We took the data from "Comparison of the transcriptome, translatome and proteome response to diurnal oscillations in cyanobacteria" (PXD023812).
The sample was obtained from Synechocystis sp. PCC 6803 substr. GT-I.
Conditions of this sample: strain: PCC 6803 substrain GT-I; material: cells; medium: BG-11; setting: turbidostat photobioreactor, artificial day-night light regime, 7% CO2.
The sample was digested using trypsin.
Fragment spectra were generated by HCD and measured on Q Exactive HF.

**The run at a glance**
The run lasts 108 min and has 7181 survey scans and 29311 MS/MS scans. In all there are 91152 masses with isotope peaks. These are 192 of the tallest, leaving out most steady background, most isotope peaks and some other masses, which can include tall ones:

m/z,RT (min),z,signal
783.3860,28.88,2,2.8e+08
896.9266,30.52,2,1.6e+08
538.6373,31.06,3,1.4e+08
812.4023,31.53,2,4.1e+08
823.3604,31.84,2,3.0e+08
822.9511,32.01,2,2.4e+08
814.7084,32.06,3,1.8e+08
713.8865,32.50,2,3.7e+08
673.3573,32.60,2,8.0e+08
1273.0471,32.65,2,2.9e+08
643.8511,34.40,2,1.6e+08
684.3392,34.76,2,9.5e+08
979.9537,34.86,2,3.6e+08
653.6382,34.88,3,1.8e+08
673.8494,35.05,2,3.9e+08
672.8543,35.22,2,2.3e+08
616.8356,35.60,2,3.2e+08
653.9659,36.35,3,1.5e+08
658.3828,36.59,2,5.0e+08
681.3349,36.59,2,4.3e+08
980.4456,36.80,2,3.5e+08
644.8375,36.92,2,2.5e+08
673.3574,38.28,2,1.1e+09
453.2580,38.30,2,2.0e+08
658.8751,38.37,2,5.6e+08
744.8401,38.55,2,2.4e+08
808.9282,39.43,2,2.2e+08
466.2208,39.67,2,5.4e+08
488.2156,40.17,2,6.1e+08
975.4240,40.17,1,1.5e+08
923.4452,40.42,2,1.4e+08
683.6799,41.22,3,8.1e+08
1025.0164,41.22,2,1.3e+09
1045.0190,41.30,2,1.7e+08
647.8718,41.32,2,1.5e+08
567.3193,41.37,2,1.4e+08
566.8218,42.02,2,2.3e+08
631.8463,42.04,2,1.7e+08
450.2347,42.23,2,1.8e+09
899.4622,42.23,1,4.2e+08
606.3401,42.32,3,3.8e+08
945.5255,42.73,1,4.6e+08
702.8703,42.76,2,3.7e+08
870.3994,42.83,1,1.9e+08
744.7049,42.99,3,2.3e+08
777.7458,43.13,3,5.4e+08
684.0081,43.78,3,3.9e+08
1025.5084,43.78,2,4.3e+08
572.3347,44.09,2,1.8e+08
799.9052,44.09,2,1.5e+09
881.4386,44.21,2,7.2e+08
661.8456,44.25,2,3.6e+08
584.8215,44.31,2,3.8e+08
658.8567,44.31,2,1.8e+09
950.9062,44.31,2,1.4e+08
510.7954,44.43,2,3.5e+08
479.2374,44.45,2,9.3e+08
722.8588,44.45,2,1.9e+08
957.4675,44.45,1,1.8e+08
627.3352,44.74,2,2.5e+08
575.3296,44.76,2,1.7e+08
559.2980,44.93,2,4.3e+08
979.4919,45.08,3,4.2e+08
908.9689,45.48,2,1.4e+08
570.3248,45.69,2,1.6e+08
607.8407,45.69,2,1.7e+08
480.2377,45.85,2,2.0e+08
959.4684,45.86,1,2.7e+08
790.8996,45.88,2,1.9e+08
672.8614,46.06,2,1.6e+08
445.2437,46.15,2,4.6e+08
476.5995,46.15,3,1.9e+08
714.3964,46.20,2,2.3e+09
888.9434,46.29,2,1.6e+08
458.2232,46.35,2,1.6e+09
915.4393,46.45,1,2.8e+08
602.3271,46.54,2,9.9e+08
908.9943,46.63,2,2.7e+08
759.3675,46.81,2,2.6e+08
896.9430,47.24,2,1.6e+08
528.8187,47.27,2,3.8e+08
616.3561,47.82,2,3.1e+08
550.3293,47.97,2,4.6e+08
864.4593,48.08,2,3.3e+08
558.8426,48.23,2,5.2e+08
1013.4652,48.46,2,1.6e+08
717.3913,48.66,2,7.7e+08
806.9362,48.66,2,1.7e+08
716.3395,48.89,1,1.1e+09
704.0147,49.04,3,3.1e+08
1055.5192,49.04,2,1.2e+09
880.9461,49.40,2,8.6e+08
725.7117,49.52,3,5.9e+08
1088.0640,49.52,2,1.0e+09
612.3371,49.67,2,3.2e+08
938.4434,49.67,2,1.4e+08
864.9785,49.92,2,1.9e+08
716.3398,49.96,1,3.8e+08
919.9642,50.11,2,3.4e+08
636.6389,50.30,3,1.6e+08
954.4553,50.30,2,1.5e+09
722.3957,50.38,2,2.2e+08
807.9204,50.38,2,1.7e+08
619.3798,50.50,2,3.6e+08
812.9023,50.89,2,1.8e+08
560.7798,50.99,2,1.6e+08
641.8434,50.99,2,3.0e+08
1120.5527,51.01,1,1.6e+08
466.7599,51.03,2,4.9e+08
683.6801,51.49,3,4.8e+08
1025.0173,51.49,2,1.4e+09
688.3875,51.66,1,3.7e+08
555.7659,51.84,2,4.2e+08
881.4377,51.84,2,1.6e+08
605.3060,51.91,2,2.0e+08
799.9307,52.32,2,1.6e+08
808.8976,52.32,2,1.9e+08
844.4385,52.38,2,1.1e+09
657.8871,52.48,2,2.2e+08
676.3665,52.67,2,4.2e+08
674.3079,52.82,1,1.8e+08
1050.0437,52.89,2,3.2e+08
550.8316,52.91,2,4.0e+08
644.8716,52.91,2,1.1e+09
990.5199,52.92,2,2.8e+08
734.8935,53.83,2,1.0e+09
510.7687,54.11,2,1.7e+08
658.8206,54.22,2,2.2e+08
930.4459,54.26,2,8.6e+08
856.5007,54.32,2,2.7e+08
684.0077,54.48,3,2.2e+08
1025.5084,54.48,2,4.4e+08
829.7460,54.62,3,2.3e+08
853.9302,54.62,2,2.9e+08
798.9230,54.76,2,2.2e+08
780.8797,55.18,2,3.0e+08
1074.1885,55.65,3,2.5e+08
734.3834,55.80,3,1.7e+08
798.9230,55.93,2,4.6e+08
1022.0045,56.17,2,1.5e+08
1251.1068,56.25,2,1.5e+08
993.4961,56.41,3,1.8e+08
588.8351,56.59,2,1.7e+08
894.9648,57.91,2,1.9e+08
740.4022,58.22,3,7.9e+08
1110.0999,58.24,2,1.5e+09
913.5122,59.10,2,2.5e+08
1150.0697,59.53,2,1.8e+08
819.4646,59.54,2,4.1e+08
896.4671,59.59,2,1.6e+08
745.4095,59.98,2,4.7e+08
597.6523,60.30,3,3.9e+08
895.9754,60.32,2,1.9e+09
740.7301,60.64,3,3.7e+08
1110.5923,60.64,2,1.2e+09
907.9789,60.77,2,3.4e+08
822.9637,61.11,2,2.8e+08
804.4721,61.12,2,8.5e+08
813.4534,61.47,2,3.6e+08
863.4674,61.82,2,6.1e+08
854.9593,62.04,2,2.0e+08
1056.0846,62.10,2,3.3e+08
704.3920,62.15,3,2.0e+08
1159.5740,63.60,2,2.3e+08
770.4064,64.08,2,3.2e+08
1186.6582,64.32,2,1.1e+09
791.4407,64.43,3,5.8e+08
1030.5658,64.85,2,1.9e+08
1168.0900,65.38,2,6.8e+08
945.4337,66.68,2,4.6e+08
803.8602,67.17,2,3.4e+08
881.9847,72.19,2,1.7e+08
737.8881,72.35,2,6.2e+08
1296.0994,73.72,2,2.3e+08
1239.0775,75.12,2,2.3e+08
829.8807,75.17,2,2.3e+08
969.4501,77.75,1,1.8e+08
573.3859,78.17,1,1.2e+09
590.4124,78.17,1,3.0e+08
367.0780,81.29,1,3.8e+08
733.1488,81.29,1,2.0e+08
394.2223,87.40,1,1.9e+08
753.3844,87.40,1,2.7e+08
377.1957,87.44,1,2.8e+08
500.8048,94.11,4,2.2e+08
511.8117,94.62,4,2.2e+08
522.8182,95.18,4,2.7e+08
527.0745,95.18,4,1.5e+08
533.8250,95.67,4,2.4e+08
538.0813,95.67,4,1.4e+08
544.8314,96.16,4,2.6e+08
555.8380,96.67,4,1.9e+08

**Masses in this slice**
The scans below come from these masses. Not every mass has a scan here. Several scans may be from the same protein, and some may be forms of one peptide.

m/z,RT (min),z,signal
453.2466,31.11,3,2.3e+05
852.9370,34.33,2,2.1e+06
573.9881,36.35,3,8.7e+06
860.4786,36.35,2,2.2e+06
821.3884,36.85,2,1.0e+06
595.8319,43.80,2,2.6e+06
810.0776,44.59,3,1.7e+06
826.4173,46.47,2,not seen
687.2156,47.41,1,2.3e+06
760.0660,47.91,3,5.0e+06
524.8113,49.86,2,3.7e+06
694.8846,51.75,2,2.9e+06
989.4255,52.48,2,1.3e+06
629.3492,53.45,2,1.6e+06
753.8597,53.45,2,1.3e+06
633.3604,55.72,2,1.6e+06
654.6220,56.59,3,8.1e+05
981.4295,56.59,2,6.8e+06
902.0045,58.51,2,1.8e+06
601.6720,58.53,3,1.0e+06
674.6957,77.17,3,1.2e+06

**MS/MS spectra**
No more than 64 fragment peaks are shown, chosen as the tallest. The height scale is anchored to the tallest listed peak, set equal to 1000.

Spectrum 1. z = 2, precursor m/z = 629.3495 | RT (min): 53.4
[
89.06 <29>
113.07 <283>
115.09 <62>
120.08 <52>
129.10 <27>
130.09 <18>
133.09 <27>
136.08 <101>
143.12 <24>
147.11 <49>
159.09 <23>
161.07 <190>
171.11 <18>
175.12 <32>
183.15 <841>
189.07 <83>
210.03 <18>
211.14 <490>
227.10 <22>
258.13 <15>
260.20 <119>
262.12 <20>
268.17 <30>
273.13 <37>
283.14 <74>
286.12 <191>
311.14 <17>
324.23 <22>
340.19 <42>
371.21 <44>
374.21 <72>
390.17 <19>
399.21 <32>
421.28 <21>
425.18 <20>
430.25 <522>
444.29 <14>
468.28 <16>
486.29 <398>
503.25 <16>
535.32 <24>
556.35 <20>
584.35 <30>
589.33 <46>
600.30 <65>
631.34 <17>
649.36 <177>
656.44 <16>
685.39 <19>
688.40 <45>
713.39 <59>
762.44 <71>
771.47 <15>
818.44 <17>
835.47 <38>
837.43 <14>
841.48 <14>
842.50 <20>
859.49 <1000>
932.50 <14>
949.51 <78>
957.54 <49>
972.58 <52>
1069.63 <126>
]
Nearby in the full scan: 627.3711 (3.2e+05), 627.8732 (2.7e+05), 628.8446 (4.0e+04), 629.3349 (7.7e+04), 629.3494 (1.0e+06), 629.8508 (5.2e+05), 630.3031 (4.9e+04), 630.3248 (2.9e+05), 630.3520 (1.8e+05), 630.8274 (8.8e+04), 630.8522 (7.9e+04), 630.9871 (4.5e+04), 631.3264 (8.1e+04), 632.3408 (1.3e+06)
Fragment ions: 129.10 is y1-H2O, 130.09 is y1-NH3, 136.08 is immonium Y, 147.11 is y1, 161.07 is a2, 183.15 is int PL-CO, 189.07 is b2, 211.14 is int PL, 227.10 is int PE, 258.13 is a3, 260.20 is y2, 286.12 is b3, 324.23 is int LPL, 340.19 is int PEL, 371.21 is a4, 374.21 is int PLY, 390.17 is int YPE, 399.21 is b4, 421.28 is int PLPL, 430.25 is y7²⁺, 468.28 is y4-H2O, 486.29 is y4, 503.25 is int LYPE, 535.32 is y9²⁺, 584.35 is int PLPLY, 600.30 is int PLYPE, 631.34 is y5-H2O, 649.36 is y5, 713.39 is int PLYPEL, 762.44 is y6, 841.48 is y7-H2O, 859.49 is y7, 972.58 is y8, 1069.63 is y9
First choice: GMPLPLYPELK - confident, 99%
Protein: Slr0384 protein (slr0384, Q55598)
Probably co-isolated: NWDADLVVLGR (2+), giving 175.12 is y1, 444.29 is y4, 656.44 is y6, 771.47 is y7, 957.54 is y9

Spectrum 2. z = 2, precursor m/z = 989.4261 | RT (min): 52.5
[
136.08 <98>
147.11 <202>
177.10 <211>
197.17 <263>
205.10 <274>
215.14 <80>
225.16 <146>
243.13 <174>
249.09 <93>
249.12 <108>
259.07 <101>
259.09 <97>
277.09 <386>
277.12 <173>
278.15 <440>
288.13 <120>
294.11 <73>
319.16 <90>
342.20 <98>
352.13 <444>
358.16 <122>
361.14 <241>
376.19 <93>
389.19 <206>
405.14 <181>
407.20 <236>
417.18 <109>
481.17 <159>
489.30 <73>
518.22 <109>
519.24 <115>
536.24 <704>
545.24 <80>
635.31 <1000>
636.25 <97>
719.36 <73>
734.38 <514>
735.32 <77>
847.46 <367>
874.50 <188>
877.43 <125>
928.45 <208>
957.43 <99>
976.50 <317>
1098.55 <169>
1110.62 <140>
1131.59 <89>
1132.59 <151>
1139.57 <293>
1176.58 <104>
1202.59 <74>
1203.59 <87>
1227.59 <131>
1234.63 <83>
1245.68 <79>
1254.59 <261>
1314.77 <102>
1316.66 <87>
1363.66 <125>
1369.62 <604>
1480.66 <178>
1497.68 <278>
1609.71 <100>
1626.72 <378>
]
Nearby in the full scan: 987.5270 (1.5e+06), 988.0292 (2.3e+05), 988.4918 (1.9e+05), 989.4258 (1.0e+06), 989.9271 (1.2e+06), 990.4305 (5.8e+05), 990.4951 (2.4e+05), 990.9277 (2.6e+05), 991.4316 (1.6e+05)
Fragment ions: 136.08 is immonium Y, 147.11 is y1, 177.10 is a2, 205.10 is b2, 215.14 is int EL-CO, 243.13 is int EL, 249.09 is int M(ox)E-CO, 259.07 is int M(ox)E-H2O, 259.09 is int EE, 277.09 is int M(ox)E, 278.15 is y2, 288.13 is b3-CH4SO, 342.20 is int ELV, 352.13 is b3, 358.16 is int VEE, 389.19 is y3-H2O, 405.14 is int M(ox)EQ, 407.20 is y3, 417.18 is b4-CH4SO, 481.17 is b4, 518.22 is y4-H2O, 536.24 is y4, 545.24 is b5-CH4SO, 635.31 is y5, 734.38 is y6, 847.46 is y7, 957.43 is parent-CH4SO²⁺, 976.50 is y8, 1139.57 is y9, 1254.59 is y10, 1369.62 is y11, 1480.66 is y12-NH3, 1497.68 is y12, 1626.72 is y13
First choice: GFM(ox)EQDDYELVVEEMK - confident, 99%
Protein: Sulfate adenylyltransferase (sat, P74241)

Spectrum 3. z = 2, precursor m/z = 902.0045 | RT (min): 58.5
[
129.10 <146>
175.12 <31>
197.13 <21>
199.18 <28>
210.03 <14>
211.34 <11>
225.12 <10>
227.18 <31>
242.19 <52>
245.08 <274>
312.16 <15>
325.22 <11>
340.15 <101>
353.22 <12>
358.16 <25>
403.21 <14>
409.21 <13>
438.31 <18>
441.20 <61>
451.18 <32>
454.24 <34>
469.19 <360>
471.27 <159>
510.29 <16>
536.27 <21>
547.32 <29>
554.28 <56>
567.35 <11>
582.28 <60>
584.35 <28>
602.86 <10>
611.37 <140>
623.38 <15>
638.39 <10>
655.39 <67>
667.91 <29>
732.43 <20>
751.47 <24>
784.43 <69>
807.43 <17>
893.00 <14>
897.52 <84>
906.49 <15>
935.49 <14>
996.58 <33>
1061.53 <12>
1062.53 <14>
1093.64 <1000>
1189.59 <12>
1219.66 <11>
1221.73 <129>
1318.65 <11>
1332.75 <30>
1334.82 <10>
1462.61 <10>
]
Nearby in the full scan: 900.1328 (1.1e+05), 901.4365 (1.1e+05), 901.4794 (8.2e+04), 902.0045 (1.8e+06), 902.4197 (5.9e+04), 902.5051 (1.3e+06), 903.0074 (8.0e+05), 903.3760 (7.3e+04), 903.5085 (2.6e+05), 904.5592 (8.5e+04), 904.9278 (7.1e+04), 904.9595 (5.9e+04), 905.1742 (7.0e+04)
Fragment ions: 175.12 is y1, 197.13 is a2, 225.12 is b2, 242.19 is int IK, 245.08 is int DE, 312.16 is a3, 325.22 is int KPV, 340.15 is b3, 358.16 is int IDE, 438.31 is int IKPV, 441.20 is a4, 451.18 is b4-H2O, 454.24 is y4-NH3, 469.19 is b4, 471.27 is y4, 510.29 is b9²⁺, 547.32 is y10²⁺, 554.28 is a5, 582.28 is b5, 584.35 is y5, 602.86 is y11-NH3²⁺, 611.37 is y11²⁺, 623.38 is int PVLEAI, 655.39 is y6, 667.91 is y12²⁺, 732.43 is y13²⁺, 784.43 is y7, 807.43 is b7, 893.00 is parent-H2O²⁺, 897.52 is y8, 906.49 is b8, 996.58 is y9, 1093.64 is y10, 1219.66 is b11, 1221.73 is y11, 1332.75 is b12, 1334.82 is y12
First choice: (pyro)-QIDEIKPVLEAIPQAR - confident, 99%
Protein: Slr0384 protein (slr0384, Q55598)

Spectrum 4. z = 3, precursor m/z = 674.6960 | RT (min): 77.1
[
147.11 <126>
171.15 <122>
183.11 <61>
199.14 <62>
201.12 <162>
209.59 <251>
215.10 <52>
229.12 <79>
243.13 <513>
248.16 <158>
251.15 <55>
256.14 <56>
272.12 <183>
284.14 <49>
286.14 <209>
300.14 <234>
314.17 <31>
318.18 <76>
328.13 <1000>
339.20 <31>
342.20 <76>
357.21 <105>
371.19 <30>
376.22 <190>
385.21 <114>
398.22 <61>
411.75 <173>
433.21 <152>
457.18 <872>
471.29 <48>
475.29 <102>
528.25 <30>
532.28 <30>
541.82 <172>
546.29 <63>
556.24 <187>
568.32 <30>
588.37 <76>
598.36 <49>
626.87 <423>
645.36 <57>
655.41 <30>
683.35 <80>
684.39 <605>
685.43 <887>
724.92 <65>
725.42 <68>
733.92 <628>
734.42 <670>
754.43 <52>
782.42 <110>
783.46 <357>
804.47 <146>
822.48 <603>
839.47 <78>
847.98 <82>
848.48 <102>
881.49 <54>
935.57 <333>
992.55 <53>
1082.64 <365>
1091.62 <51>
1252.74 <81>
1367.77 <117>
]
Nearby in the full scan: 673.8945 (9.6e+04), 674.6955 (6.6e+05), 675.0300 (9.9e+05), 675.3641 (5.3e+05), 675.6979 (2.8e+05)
Fragment ions: 147.11 is y1, 171.15 is int VV-CO, 199.14 is int VV, 201.12 is int EV-CO, 215.10 is int VD, 229.12 is int EV, 243.13 is int LE, 248.16 is y2, 251.15 is int LH, 272.12 is int VDG, 286.14 is int DGL, 300.14 is a3, 314.17 is int ALE, 318.18 is int GLF, 328.13 is b3, 342.20 is int LEV, 371.19 is int VVDG, 376.22 is y4, 385.21 is int VDGL, 398.22 is int FLH, 411.75 is y8²⁺, 433.21 is int DGLF, 457.18 is b4, 475.29 is y5, 528.25 is a5, 541.82 is y10²⁺, 556.24 is b5, 588.37 is y6, 598.36 is y11²⁺, 626.87 is y12²⁺, 684.39 is y13²⁺, 685.43 is y7, 724.92 is y14-H2O²⁺, 725.42 is y14-H2O²⁺ M+1, 733.92 is y14²⁺, 734.42 is y14²⁺ M+1, 783.46 is y15²⁺, 804.47 is y8-H2O, 822.48 is y8, 847.98 is y16²⁺, 848.48 is y16²⁺ M+1, 935.57 is y9, 1082.64 is y10, 1252.74 is y12, 1367.77 is y13
First choice: C(pyrocam)ALEVVDGLFLHPLVGATK - likely, 70%
Protein: Sulfate adenylyltransferase (sat, P74241), if the peptide is right

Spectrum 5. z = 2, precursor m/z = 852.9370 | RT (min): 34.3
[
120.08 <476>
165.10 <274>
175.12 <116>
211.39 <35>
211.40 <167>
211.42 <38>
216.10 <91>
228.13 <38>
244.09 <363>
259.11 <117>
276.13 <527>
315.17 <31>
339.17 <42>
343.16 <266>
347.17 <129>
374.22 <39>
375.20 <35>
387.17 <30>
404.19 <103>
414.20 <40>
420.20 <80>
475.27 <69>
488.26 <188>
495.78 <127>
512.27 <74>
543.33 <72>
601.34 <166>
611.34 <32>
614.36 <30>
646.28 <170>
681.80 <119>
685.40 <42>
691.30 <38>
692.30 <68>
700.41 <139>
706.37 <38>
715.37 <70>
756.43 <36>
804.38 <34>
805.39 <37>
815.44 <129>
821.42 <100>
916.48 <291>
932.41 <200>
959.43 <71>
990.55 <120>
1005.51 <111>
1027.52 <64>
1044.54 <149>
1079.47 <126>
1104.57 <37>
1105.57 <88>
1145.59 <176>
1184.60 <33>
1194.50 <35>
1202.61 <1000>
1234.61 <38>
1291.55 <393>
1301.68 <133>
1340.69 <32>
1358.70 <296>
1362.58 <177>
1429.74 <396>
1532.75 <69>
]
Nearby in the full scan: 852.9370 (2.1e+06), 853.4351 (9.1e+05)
Fragment ions: 120.08 is immonium F, 175.12 is y1, 228.13 is int IN, 259.11 is b2-NH3, 276.13 is b2, 315.17 is int GVGT, 347.17 is b3, 374.22 is y3, 387.17 is b4-NH3, 404.19 is b4, 488.26 is y4, 601.34 is y5, 700.41 is y6, 706.37 is y14-H2O²⁺, 715.37 is y14²⁺, 815.44 is y7, 916.48 is y8, 1027.52 is y9-NH3, 1044.54 is y9, 1145.59 is y10, 1184.60 is y11-H2O, 1202.61 is y11, 1301.68 is y12, 1340.69 is y13-H2O, 1358.70 is y13, 1429.74 is y14
First choice: FQAGVGTQTDVINAQR - confident, 99%
Protein: Slr1270 protein (slr1270, P74182)

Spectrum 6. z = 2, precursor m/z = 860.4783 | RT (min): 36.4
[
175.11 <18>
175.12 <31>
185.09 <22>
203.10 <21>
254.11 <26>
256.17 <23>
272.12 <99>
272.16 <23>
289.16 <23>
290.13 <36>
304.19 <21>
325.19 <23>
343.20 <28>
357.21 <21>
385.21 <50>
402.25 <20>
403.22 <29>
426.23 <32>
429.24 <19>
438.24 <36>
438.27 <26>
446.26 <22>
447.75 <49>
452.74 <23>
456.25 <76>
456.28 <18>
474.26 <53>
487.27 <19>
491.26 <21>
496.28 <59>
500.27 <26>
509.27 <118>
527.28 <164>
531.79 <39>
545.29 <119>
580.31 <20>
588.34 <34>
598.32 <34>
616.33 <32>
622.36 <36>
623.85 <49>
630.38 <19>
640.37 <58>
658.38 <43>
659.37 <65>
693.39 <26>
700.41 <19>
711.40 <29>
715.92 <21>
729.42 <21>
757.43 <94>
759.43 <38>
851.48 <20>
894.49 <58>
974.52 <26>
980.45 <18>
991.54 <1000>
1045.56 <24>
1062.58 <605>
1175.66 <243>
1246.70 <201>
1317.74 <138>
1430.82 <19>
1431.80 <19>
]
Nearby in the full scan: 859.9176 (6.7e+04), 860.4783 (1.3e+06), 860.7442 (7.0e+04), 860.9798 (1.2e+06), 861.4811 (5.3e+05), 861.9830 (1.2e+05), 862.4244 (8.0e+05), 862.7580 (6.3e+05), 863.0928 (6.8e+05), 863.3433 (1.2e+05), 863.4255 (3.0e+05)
Fragment ions: 175.11 is a2, 175.12 is y1, 185.09 is b2-H2O, 203.10 is b2, 256.17 is int LAA, 272.12 is b3-H2O, 272.16 is int SLA, 289.16 is y2, 290.13 is b3, 343.20 is int SLAA, 385.21 is b4-H2O, 402.25 is y3, 403.22 is b4, 446.26 is a5, 447.75 is y8²⁺, 456.25 is b5-H2O, 474.26 is b5, 496.28 is y9²⁺, 527.28 is b6-H2O, 531.79 is y10²⁺, 545.29 is b6, 588.34 is y11²⁺, 623.85 is y12²⁺, 630.38 is a7, 640.37 is b7-H2O, 658.38 is b7, 659.37 is y13²⁺, 700.41 is y6, 711.40 is b8-H2O, 715.92 is y14²⁺, 729.42 is b8, 757.43 is y7, 759.43 is y15²⁺, 851.48 is parent-H2O²⁺, 894.49 is y8, 974.52 is y9-NH3, 991.54 is y9, 1045.56 is y10-NH3, 1062.58 is y10, 1175.66 is y11, 1246.70 is y12, 1317.74 is y13, 1430.82 is y14, 1431.80 is b15
First choice: TTSLAAIAPHGGQLINR - confident, 99%
Protein: Sulfate adenylyltransferase (sat, P74241)

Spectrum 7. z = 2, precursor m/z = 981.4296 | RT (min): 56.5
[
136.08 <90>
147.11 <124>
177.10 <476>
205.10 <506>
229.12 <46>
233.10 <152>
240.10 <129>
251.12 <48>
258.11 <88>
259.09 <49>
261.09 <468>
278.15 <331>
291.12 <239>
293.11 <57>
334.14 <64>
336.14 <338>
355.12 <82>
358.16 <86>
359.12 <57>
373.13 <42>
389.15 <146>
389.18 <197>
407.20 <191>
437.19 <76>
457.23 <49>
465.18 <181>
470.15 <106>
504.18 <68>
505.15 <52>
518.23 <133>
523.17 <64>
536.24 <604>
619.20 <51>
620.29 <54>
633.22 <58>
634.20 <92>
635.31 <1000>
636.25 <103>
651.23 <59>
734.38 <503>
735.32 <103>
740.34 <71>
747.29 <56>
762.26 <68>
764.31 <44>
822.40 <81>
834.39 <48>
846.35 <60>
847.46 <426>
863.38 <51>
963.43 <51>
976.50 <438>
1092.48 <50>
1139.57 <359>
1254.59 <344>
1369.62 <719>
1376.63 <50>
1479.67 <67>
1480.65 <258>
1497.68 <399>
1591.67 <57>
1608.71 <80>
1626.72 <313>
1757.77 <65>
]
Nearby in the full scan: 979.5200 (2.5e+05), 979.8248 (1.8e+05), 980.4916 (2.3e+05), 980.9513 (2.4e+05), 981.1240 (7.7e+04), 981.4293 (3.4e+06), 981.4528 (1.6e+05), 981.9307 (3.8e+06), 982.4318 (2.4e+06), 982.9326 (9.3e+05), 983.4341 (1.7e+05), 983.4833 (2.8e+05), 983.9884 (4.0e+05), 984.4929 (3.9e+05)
Relative to scan 2, the neutral mass is about 15.99 Da lighter. Shared peaks include scan 2's y6, y7, y8, y9, y10, y11, y12 and y13. Shifted by that mass: scan 2's b3 to 336.14, b4 to 465.18.
Fragment ions: 136.08 is immonium Y, 147.11 is y1, 177.10 is a2, 205.10 is b2, 229.12 is int VE, 233.10 is int ME-CO, 240.10 is int EQ-H2O, 258.11 is int EQ, 259.09 is int EE, 261.09 is int ME, 278.15 is y2, 293.11 is int YE, 336.14 is b3, 355.12 is int EQD-H2O, 358.16 is int VEE, 359.12 is int QDD, 373.13 is int EQD, 389.15 is int MEQ, 389.18 is y3-H2O, 407.20 is y3, 437.19 is a4, 457.23 is int VVEE, 465.18 is b4, 504.18 is int MEQD, 518.23 is y4-H2O, 523.17 is int DDYE, 536.24 is y4, 635.31 is y5, 734.38 is y6, 740.34 is y12-H2O²⁺, 847.46 is y7, 976.50 is y8, 1139.57 is y9, 1254.59 is y10, 1369.62 is y11, 1479.67 is y12-H2O, 1480.65 is y12-NH3, 1497.68 is y12, 1608.71 is y13-H2O, 1626.72 is y13, 1757.77 is y14
First choice: GFMEQDDYELVVEEMK - confident, 99%
Protein: Sulfate adenylyltransferase (sat, P74241)

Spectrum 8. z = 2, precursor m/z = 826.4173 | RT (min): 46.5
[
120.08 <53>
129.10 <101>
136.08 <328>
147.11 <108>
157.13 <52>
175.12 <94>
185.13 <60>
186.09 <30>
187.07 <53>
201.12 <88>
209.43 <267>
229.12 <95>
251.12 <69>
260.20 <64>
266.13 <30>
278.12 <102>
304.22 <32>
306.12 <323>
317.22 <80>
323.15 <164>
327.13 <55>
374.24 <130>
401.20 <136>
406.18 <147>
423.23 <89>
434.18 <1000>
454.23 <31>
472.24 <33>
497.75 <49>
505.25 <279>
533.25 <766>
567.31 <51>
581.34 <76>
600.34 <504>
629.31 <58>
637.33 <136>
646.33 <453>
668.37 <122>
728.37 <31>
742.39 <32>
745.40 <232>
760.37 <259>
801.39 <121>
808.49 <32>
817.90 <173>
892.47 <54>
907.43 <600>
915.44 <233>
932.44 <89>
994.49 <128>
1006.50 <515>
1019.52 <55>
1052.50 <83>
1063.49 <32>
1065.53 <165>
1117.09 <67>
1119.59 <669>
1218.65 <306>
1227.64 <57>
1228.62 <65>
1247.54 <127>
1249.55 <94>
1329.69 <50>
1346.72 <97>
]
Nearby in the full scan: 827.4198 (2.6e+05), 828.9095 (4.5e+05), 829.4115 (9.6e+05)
Fragment ions: 120.08 is immonium F, 129.10 is y1-H2O, 147.11 is y1, 187.07 is int EG, 260.20 is y2, 266.13 is int HQ, 278.12 is a3, 306.12 is b3, 317.22 is y3, 323.15 is int GHQ, 374.24 is y4, 406.18 is a4, 434.18 is b4, 454.23 is int PEGGL, 505.25 is a5, 533.25 is b5, 600.34 is y6, 629.31 is b6-NH3, 646.33 is b6, 728.37 is b7-NH3, 742.39 is y13²⁺, 745.40 is b7, 760.37 is y7, 817.90 is parent-NH3²⁺, 892.47 is b8, 907.43 is y8, 1006.50 is y9, 1052.50 is b9, 1119.59 is y10, 1218.65 is y11, 1329.69 is y12-NH3, 1346.72 is y12
First choice: (pyro)-QGHQVLVFC(cam)PEGGLK - confident, 99%
Protein: Slr0384 protein (slr0384, Q55598)

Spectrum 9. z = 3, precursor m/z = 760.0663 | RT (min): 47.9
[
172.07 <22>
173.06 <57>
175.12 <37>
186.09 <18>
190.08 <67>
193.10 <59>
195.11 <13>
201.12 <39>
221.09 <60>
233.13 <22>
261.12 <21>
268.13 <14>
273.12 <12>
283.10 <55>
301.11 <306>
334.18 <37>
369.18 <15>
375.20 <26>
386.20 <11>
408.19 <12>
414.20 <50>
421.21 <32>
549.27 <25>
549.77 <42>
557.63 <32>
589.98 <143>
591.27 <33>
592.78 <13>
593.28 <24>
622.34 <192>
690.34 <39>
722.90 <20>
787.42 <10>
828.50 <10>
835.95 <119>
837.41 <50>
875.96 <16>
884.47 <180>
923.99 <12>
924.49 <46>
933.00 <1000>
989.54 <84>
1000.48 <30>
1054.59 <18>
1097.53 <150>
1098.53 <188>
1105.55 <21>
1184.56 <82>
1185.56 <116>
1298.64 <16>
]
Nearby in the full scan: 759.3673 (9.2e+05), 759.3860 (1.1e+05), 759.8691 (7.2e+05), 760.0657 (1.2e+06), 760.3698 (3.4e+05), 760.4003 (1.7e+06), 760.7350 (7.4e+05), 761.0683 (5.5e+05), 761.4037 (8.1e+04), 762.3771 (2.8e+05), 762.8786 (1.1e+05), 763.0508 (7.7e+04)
Fragment ions: 173.06 is b2, 175.12 is y1, 186.09 is int GQ, 195.11 is int PP, 273.12 is a3, 283.10 is b3-H2O, 301.11 is b3, 386.20 is a4, 414.20 is b4, 591.27 is b6-NH3, 722.90 is y12²⁺, 787.42 is y13²⁺, 828.50 is y7, 835.95 is y14²⁺, 875.96 is y15-NH3²⁺, 884.47 is y15²⁺, 923.99 is y16-H2O²⁺, 924.49 is y16-NH3²⁺, 933.00 is y16²⁺, 989.54 is y17²⁺, 1054.59 is y9
First choice: DGQLPPPEFSRPEVAQELIR - confident, 99%
Protein: Sulfate adenylyltransferase (sat, P74241)
Probably co-isolated: GYISPYFVTDAER (2+), giving 221.09 is b2, 334.18 is b3, 375.20 is y3, 421.21 is b4, 690.34 is y6, 837.41 is y7, 1000.48 is y8, 1097.53 is y9, 1184.56 is y10

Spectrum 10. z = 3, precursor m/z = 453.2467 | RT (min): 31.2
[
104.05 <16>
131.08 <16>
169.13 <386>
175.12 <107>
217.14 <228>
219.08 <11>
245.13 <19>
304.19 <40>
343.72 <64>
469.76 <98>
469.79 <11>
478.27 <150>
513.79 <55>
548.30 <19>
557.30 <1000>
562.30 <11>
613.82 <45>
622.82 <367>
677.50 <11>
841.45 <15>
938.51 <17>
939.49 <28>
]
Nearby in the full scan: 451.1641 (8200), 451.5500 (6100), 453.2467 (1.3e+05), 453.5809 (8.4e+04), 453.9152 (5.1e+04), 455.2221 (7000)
Fragment ions: 104.05 is immonium M, 175.12 is y1, 217.14 is a2, 219.08 is int MS, 245.13 is b2, 343.72 is y5²⁺, 469.76 is y8-NH3²⁺, 478.27 is y8²⁺, 513.79 is y9²⁺, 548.30 is y10-H2O²⁺, 557.30 is y10²⁺, 613.82 is y11-H2O²⁺, 622.82 is y11²⁺, 841.45 is y7-NH3, 938.51 is y8-NH3
First choice: LMSAPGDRELLR - confident, 99%
Protein: Slr0384 protein (slr0384, Q55598)

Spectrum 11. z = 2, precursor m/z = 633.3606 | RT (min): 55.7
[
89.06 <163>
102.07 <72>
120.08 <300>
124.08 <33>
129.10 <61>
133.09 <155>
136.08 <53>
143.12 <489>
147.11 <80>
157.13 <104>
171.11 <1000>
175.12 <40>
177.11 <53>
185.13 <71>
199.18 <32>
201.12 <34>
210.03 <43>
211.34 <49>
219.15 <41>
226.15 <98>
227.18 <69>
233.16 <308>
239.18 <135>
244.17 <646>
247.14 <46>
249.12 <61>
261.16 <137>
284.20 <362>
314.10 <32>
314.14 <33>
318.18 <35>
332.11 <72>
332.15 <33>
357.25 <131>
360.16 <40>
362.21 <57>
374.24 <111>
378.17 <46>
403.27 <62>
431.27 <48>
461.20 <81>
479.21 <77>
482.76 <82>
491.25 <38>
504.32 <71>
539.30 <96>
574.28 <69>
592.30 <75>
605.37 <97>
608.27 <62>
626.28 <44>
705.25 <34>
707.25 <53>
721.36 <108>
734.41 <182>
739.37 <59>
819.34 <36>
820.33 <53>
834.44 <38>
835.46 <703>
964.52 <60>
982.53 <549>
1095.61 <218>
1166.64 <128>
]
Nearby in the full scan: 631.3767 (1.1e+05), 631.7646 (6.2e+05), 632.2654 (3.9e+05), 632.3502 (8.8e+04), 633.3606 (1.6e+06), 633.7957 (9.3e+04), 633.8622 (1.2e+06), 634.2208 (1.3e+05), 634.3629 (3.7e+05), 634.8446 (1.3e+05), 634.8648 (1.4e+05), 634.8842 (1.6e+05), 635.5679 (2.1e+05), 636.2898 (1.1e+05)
Fragment ions: 120.08 is immonium F, 129.10 is y1-H2O, 143.12 is a2, 147.11 is y1, 157.13 is int AL-CO, 171.11 is b2, 185.13 is int AL, 226.15 is y2-H2O, 233.16 is int LF-CO, 244.17 is y2, 249.12 is int FT, 261.16 is int LF, 284.20 is b3, 314.14 is int TET-H2O, 332.15 is int TET, 357.25 is y3, 360.16 is int FTE-H2O, 362.21 is int LFT, 378.17 is int FTE, 403.27 is a4, 431.27 is b4, 479.21 is int FTET, 482.76 is y8-H2O²⁺, 491.25 is int LFTE, 504.32 is y4, 539.30 is y9-H2O²⁺, 605.37 is y5, 734.41 is y6, 835.46 is y7, 964.52 is y8-H2O, 982.53 is y8, 1095.61 is y9, 1166.64 is y10
First choice: VALFTETFLPK - confident, 99%
Protein: Slr0384 protein (slr0384, Q55598)

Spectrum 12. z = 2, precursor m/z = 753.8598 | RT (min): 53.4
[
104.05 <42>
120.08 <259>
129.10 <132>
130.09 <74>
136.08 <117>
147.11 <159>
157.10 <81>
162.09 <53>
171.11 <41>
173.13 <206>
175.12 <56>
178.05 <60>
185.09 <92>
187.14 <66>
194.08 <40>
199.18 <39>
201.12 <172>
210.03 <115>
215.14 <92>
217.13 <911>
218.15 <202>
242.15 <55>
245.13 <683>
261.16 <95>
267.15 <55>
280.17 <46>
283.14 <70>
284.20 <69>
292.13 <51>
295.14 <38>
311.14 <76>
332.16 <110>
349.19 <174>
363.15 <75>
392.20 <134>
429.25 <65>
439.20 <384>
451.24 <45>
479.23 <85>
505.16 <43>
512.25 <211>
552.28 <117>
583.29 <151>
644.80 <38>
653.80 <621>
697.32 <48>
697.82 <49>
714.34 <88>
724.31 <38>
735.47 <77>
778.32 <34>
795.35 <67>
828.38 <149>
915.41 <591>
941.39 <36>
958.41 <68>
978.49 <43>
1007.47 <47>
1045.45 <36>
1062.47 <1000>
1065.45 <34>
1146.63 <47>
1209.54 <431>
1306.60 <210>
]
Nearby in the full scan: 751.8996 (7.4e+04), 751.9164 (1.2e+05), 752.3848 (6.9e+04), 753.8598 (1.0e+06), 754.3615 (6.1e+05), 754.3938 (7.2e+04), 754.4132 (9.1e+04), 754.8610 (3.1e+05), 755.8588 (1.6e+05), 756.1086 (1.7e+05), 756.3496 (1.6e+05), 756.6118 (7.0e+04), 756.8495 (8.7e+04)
Fragment ions: 104.05 is immonium M, 120.08 is immonium F, 129.10 is y1-H2O, 130.09 is y1-NH3, 136.08 is immonium Y, 147.11 is y1, 157.10 is int SP-CO, 173.13 is a2, 185.09 is int SP, 201.12 is b2, 217.13 is int PF-CO, 218.15 is y2, 245.13 is int PF, 267.15 is int FF-CO, 280.17 is b3-H2O, 295.14 is int FF, 332.16 is y3-NH3, 349.19 is y3, 392.20 is int PFF, 479.23 is int SPFF, 512.25 is y4, 583.29 is y5, 644.80 is y11-H2O²⁺, 653.80 is y11²⁺, 697.32 is y12²⁺, 697.82 is y12²⁺ M+1, 724.31 is int PFFSNM, 828.38 is y7, 915.41 is y8, 1045.45 is y9-NH3, 1062.47 is y9, 1209.54 is y10, 1306.60 is y11
First choice: ISPFFSNMAYMAK - confident, 99%
Protein: Sll0744 protein (sll0744, Q55989)

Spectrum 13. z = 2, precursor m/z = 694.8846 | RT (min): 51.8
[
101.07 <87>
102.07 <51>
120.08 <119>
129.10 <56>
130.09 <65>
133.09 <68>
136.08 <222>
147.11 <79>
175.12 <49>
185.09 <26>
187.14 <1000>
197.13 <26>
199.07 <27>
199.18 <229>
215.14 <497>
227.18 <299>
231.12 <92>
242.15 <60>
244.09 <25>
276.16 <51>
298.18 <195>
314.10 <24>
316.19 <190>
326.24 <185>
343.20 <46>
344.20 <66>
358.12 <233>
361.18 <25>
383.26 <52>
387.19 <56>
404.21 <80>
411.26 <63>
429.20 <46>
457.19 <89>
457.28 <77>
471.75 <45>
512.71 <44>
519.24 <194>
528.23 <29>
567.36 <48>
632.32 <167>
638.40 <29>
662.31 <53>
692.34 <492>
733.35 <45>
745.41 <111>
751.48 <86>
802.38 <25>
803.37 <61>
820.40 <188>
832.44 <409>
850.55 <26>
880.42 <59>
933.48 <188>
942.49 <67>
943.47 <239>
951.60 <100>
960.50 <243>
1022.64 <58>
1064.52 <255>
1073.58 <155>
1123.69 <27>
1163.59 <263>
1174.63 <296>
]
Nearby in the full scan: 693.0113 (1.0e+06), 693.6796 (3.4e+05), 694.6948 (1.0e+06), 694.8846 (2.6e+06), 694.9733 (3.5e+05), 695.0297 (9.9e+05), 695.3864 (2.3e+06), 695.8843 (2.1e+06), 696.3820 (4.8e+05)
Fragment ions: 101.07 is immonium Q, 129.10 is y1-H2O, 130.09 is y1-NH3, 147.11 is y1, 187.14 is a2, 197.13 is b2-H2O, 215.14 is b2, 242.15 is int LQ, 244.09 is int DQ, 276.16 is y2, 298.18 is b3-H2O, 316.19 is b3, 343.20 is int TLQ, 387.19 is y3-NH3, 404.21 is y3, 411.26 is b4-H2O, 471.75 is y8-H2O²⁺, 519.24 is y4, 632.32 is y5, 745.41 is y6, 832.44 is y7, 942.49 is y8-H2O, 943.47 is y8-NH3, 960.50 is y8, 1073.58 is y9, 1174.63 is y10
First choice: TLTLQSLIDQEK - confident, 99%
Protein: Sll1174 protein (sll1174, P74190)
Probably co-isolated: LIVMIQPSFGER (2+), giving 175.12 is y1, 227.18 is b2, 326.24 is b3, 361.18 is y3, 457.28 is b4, 692.34 is y6, 820.40 is y7, 933.48 is y8, 1064.52 is y9, 1163.59 is y10

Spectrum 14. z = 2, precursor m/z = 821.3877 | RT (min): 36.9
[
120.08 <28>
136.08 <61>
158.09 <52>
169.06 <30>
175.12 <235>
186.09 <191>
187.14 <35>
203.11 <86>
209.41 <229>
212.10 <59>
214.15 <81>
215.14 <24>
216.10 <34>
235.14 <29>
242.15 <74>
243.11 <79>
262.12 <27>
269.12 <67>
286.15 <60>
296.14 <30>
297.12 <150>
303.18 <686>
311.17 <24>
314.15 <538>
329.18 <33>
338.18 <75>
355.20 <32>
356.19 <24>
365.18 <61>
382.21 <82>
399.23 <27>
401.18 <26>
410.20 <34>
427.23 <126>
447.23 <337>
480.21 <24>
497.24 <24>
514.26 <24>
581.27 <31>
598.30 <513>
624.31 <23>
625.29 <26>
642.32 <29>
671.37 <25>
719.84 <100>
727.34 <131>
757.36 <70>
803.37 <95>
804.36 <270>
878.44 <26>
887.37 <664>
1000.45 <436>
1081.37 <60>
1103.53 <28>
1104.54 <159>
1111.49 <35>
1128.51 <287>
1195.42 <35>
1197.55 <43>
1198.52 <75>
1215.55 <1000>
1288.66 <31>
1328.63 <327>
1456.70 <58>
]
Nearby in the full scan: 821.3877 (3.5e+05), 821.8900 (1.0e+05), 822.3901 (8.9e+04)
Fragment ions: 136.08 is immonium Y, 158.09 is a2, 169.06 is b2-NH3, 175.12 is y1, 186.09 is b2, 214.15 is int QL-CO, 216.10 is int SQ, 242.15 is int QL, 243.11 is int NQ, 286.15 is a3, 296.14 is b3-H2O, 297.12 is b3-NH3, 311.17 is int QLS-H2O, 314.15 is b3, 329.18 is int QLS, 338.18 is y2, 356.19 is int NQL, 399.23 is a4, 410.20 is b4-NH3, 427.23 is b4, 497.24 is b5-NH3, 514.26 is b5, 581.27 is y4-NH3, 598.30 is y4, 624.31 is b6-H2O, 625.29 is b6-NH3, 642.32 is b6, 719.84 is y11-H2O²⁺, 727.34 is y5, 887.37 is y6, 1000.45 is y7, 1111.49 is y8-NH3, 1128.51 is y8, 1198.52 is y9-NH3, 1215.55 is y9, 1328.63 is y10, 1456.70 is y11
First choice: ANQLSQIC(cam)EPYYR - confident, 99%
Protein: Sll1174 protein (sll1174, P74190)

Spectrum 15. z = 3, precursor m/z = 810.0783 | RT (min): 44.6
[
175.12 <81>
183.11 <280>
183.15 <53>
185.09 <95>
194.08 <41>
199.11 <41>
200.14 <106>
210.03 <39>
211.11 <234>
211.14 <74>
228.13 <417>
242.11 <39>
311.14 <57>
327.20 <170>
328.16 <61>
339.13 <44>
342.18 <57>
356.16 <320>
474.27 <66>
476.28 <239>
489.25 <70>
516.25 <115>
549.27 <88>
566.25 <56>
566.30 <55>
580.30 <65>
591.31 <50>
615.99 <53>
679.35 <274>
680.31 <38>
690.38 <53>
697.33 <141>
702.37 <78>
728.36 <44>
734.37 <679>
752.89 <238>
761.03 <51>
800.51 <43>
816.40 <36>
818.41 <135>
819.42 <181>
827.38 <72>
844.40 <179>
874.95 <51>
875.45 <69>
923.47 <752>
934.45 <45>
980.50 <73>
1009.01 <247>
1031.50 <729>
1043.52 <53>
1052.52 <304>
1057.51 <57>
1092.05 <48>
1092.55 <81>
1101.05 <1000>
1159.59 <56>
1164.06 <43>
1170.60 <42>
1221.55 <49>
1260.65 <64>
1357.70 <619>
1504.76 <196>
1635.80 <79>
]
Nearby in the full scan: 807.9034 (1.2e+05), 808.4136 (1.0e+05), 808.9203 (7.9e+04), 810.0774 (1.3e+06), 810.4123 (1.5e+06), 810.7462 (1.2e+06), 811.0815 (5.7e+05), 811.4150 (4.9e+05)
Fragment ions: 175.12 is y1, 183.15 is int PL-CO, 185.09 is int PS, 199.11 is int PT, 200.14 is a2, 211.11 is b2-NH3, 211.14 is int PL, 228.13 is b2, 242.11 is int PSG, 327.20 is int PTK, 342.18 is int PLM, 356.16 is int NPSG, 474.27 is int FPTK, 476.28 is y4, 489.25 is int PLMF, 516.25 is y9²⁺, 580.30 is y10²⁺, 591.31 is y5, 679.35 is y12²⁺, 690.38 is y6, 734.37 is y20³⁺, 752.89 is y13²⁺, 818.41 is y14²⁺, 819.42 is y7, 874.95 is y15²⁺, 875.45 is y15²⁺ M+1, 923.47 is y16²⁺, 934.45 is y8, 980.50 is y17²⁺, 1009.01 is y18²⁺, 1031.50 is y9, 1043.52 is y19-H2O²⁺, 1052.52 is y19²⁺, 1092.05 is y20-H2O²⁺, 1092.55 is y20-H2O²⁺ M+1, 1101.05 is y20²⁺, 1159.59 is y10, 1260.65 is y11, 1357.70 is y12, 1504.76 is y13, 1635.80 is y14
First choice: LNPSGNPLMFPTKPDEVDTTVR - confident, 99%
Protein: Slr1270 protein (slr1270, P74182)

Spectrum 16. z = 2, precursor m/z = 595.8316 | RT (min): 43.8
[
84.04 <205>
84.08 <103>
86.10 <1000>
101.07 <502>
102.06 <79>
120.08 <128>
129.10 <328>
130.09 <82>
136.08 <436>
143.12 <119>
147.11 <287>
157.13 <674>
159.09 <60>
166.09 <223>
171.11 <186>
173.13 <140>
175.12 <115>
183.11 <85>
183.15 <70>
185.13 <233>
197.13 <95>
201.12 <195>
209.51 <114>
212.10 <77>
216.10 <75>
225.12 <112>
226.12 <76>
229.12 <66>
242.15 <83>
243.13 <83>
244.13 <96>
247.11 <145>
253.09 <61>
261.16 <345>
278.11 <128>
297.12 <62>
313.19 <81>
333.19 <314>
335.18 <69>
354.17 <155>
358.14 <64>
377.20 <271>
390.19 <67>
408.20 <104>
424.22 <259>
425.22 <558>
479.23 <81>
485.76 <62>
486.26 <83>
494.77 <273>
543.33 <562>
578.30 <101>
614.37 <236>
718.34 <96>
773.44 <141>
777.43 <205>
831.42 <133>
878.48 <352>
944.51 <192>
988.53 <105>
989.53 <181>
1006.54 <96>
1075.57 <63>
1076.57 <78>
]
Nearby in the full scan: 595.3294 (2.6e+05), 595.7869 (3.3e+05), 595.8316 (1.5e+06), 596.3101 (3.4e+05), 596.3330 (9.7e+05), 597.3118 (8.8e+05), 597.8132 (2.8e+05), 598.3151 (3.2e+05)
Fragment ions: 84.04 is immonium Q-NH3, 84.08 is immonium K-NH3, 86.10 is immonium L/I, 101.07 is immonium Q, 129.10 is y1-H2O, 130.09 is y1-NH3, 136.08 is immonium Y, 147.11 is y1, 157.13 is a2, 159.09 is immonium W, 185.13 is b2, 242.15 is int LQ, 313.19 is b3, 333.19 is y2, 494.77 is y8-H2O²⁺, 543.33 is y4, 614.37 is y5, 777.43 is y6, 878.48 is y7, 988.53 is y8-H2O, 1006.54 is y8
First choice: ALQTYAPIWK - confident, 99%
Protein: Sll0744 protein (sll0744, Q55989)

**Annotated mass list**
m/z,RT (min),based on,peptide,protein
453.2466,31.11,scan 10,LMSAPGDRELLR,Slr0384 protein (Q55598)
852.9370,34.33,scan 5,FQAGVGTQTDVINAQR,Slr1270 protein (P74182)
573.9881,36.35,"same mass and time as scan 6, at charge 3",TTSLAAIAPHGGQLINR,sat
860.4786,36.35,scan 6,TTSLAAIAPHGGQLINR,sat
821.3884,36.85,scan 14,ANQLSQIC(cam)EPYYR,Sll1174 protein (P74190)
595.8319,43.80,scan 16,ALQTYAPIWK,Sll0744 protein (Q55989)
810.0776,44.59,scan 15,LNPSGNPLMFPTKPDEVDTTVR,Slr1270 protein (P74182)
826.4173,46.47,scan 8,(pyro)-QGHQVLVFC(cam)PEGGLK,Slr0384 protein (Q55598)
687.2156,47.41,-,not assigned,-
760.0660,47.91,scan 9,DGQLPPPEFSRPEVAQELIR,sat
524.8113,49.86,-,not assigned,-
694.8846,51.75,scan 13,TLTLQSLIDQEK,Sll1174 protein (P74190)
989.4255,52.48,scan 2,GFM(ox)EQDDYELVVEEMK,sat
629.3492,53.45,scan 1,GMPLPLYPELK,Slr0384 protein (Q55598)
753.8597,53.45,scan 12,ISPFFSNMAYMAK,Sll0744 protein (Q55989)
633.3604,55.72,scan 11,VALFTETFLPK,Slr0384 protein (Q55598)
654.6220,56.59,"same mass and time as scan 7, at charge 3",GFMEQDDYELVVEEMK,sat
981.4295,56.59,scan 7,GFMEQDDYELVVEEMK,sat
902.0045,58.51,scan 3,(pyro)-QIDEIKPVLEAIPQAR,Slr0384 protein (Q55598)
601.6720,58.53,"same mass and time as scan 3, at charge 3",(pyro)-QIDEIKPVLEAIPQAR,Slr0384 protein (Q55598)
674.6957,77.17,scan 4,C(pyrocam)ALEVVDGLFLHPLVGATK (uncertain),"sat, if the peptide is right"

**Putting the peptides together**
- Scans 1, 3, 8, 10 and 11: 5 peptides of Slr0384 protein (slr0384, Q55598). These scans cover residues 34-44, 62-76, 88-98, 244-259 and 361-372 of its 409 residues.
- Scans 2, 6, 7 and 9: 3 peptides of Sulfate adenylyltransferase (sat, P74241). These scans cover residues 2-18, 61-76 and 365-384 of its 390 residues. Scan 4 may belong here too.
- Scans 5 and 15: 2 peptides of Slr1270 protein (slr1270, P74182). These scans cover residues 77-98 and 471-486 of its 526 residues.
- Scans 12 and 16: 2 peptides of Sll0744 protein (sll0744, Q55989). These scans cover residues 173-185 and 325-334 of its 343 residues.
- Scans 13 and 14: 2 peptides of Sll1174 protein (sll1174, P74190). These scans cover residues 116-127 and 248-260 of its 274 residues.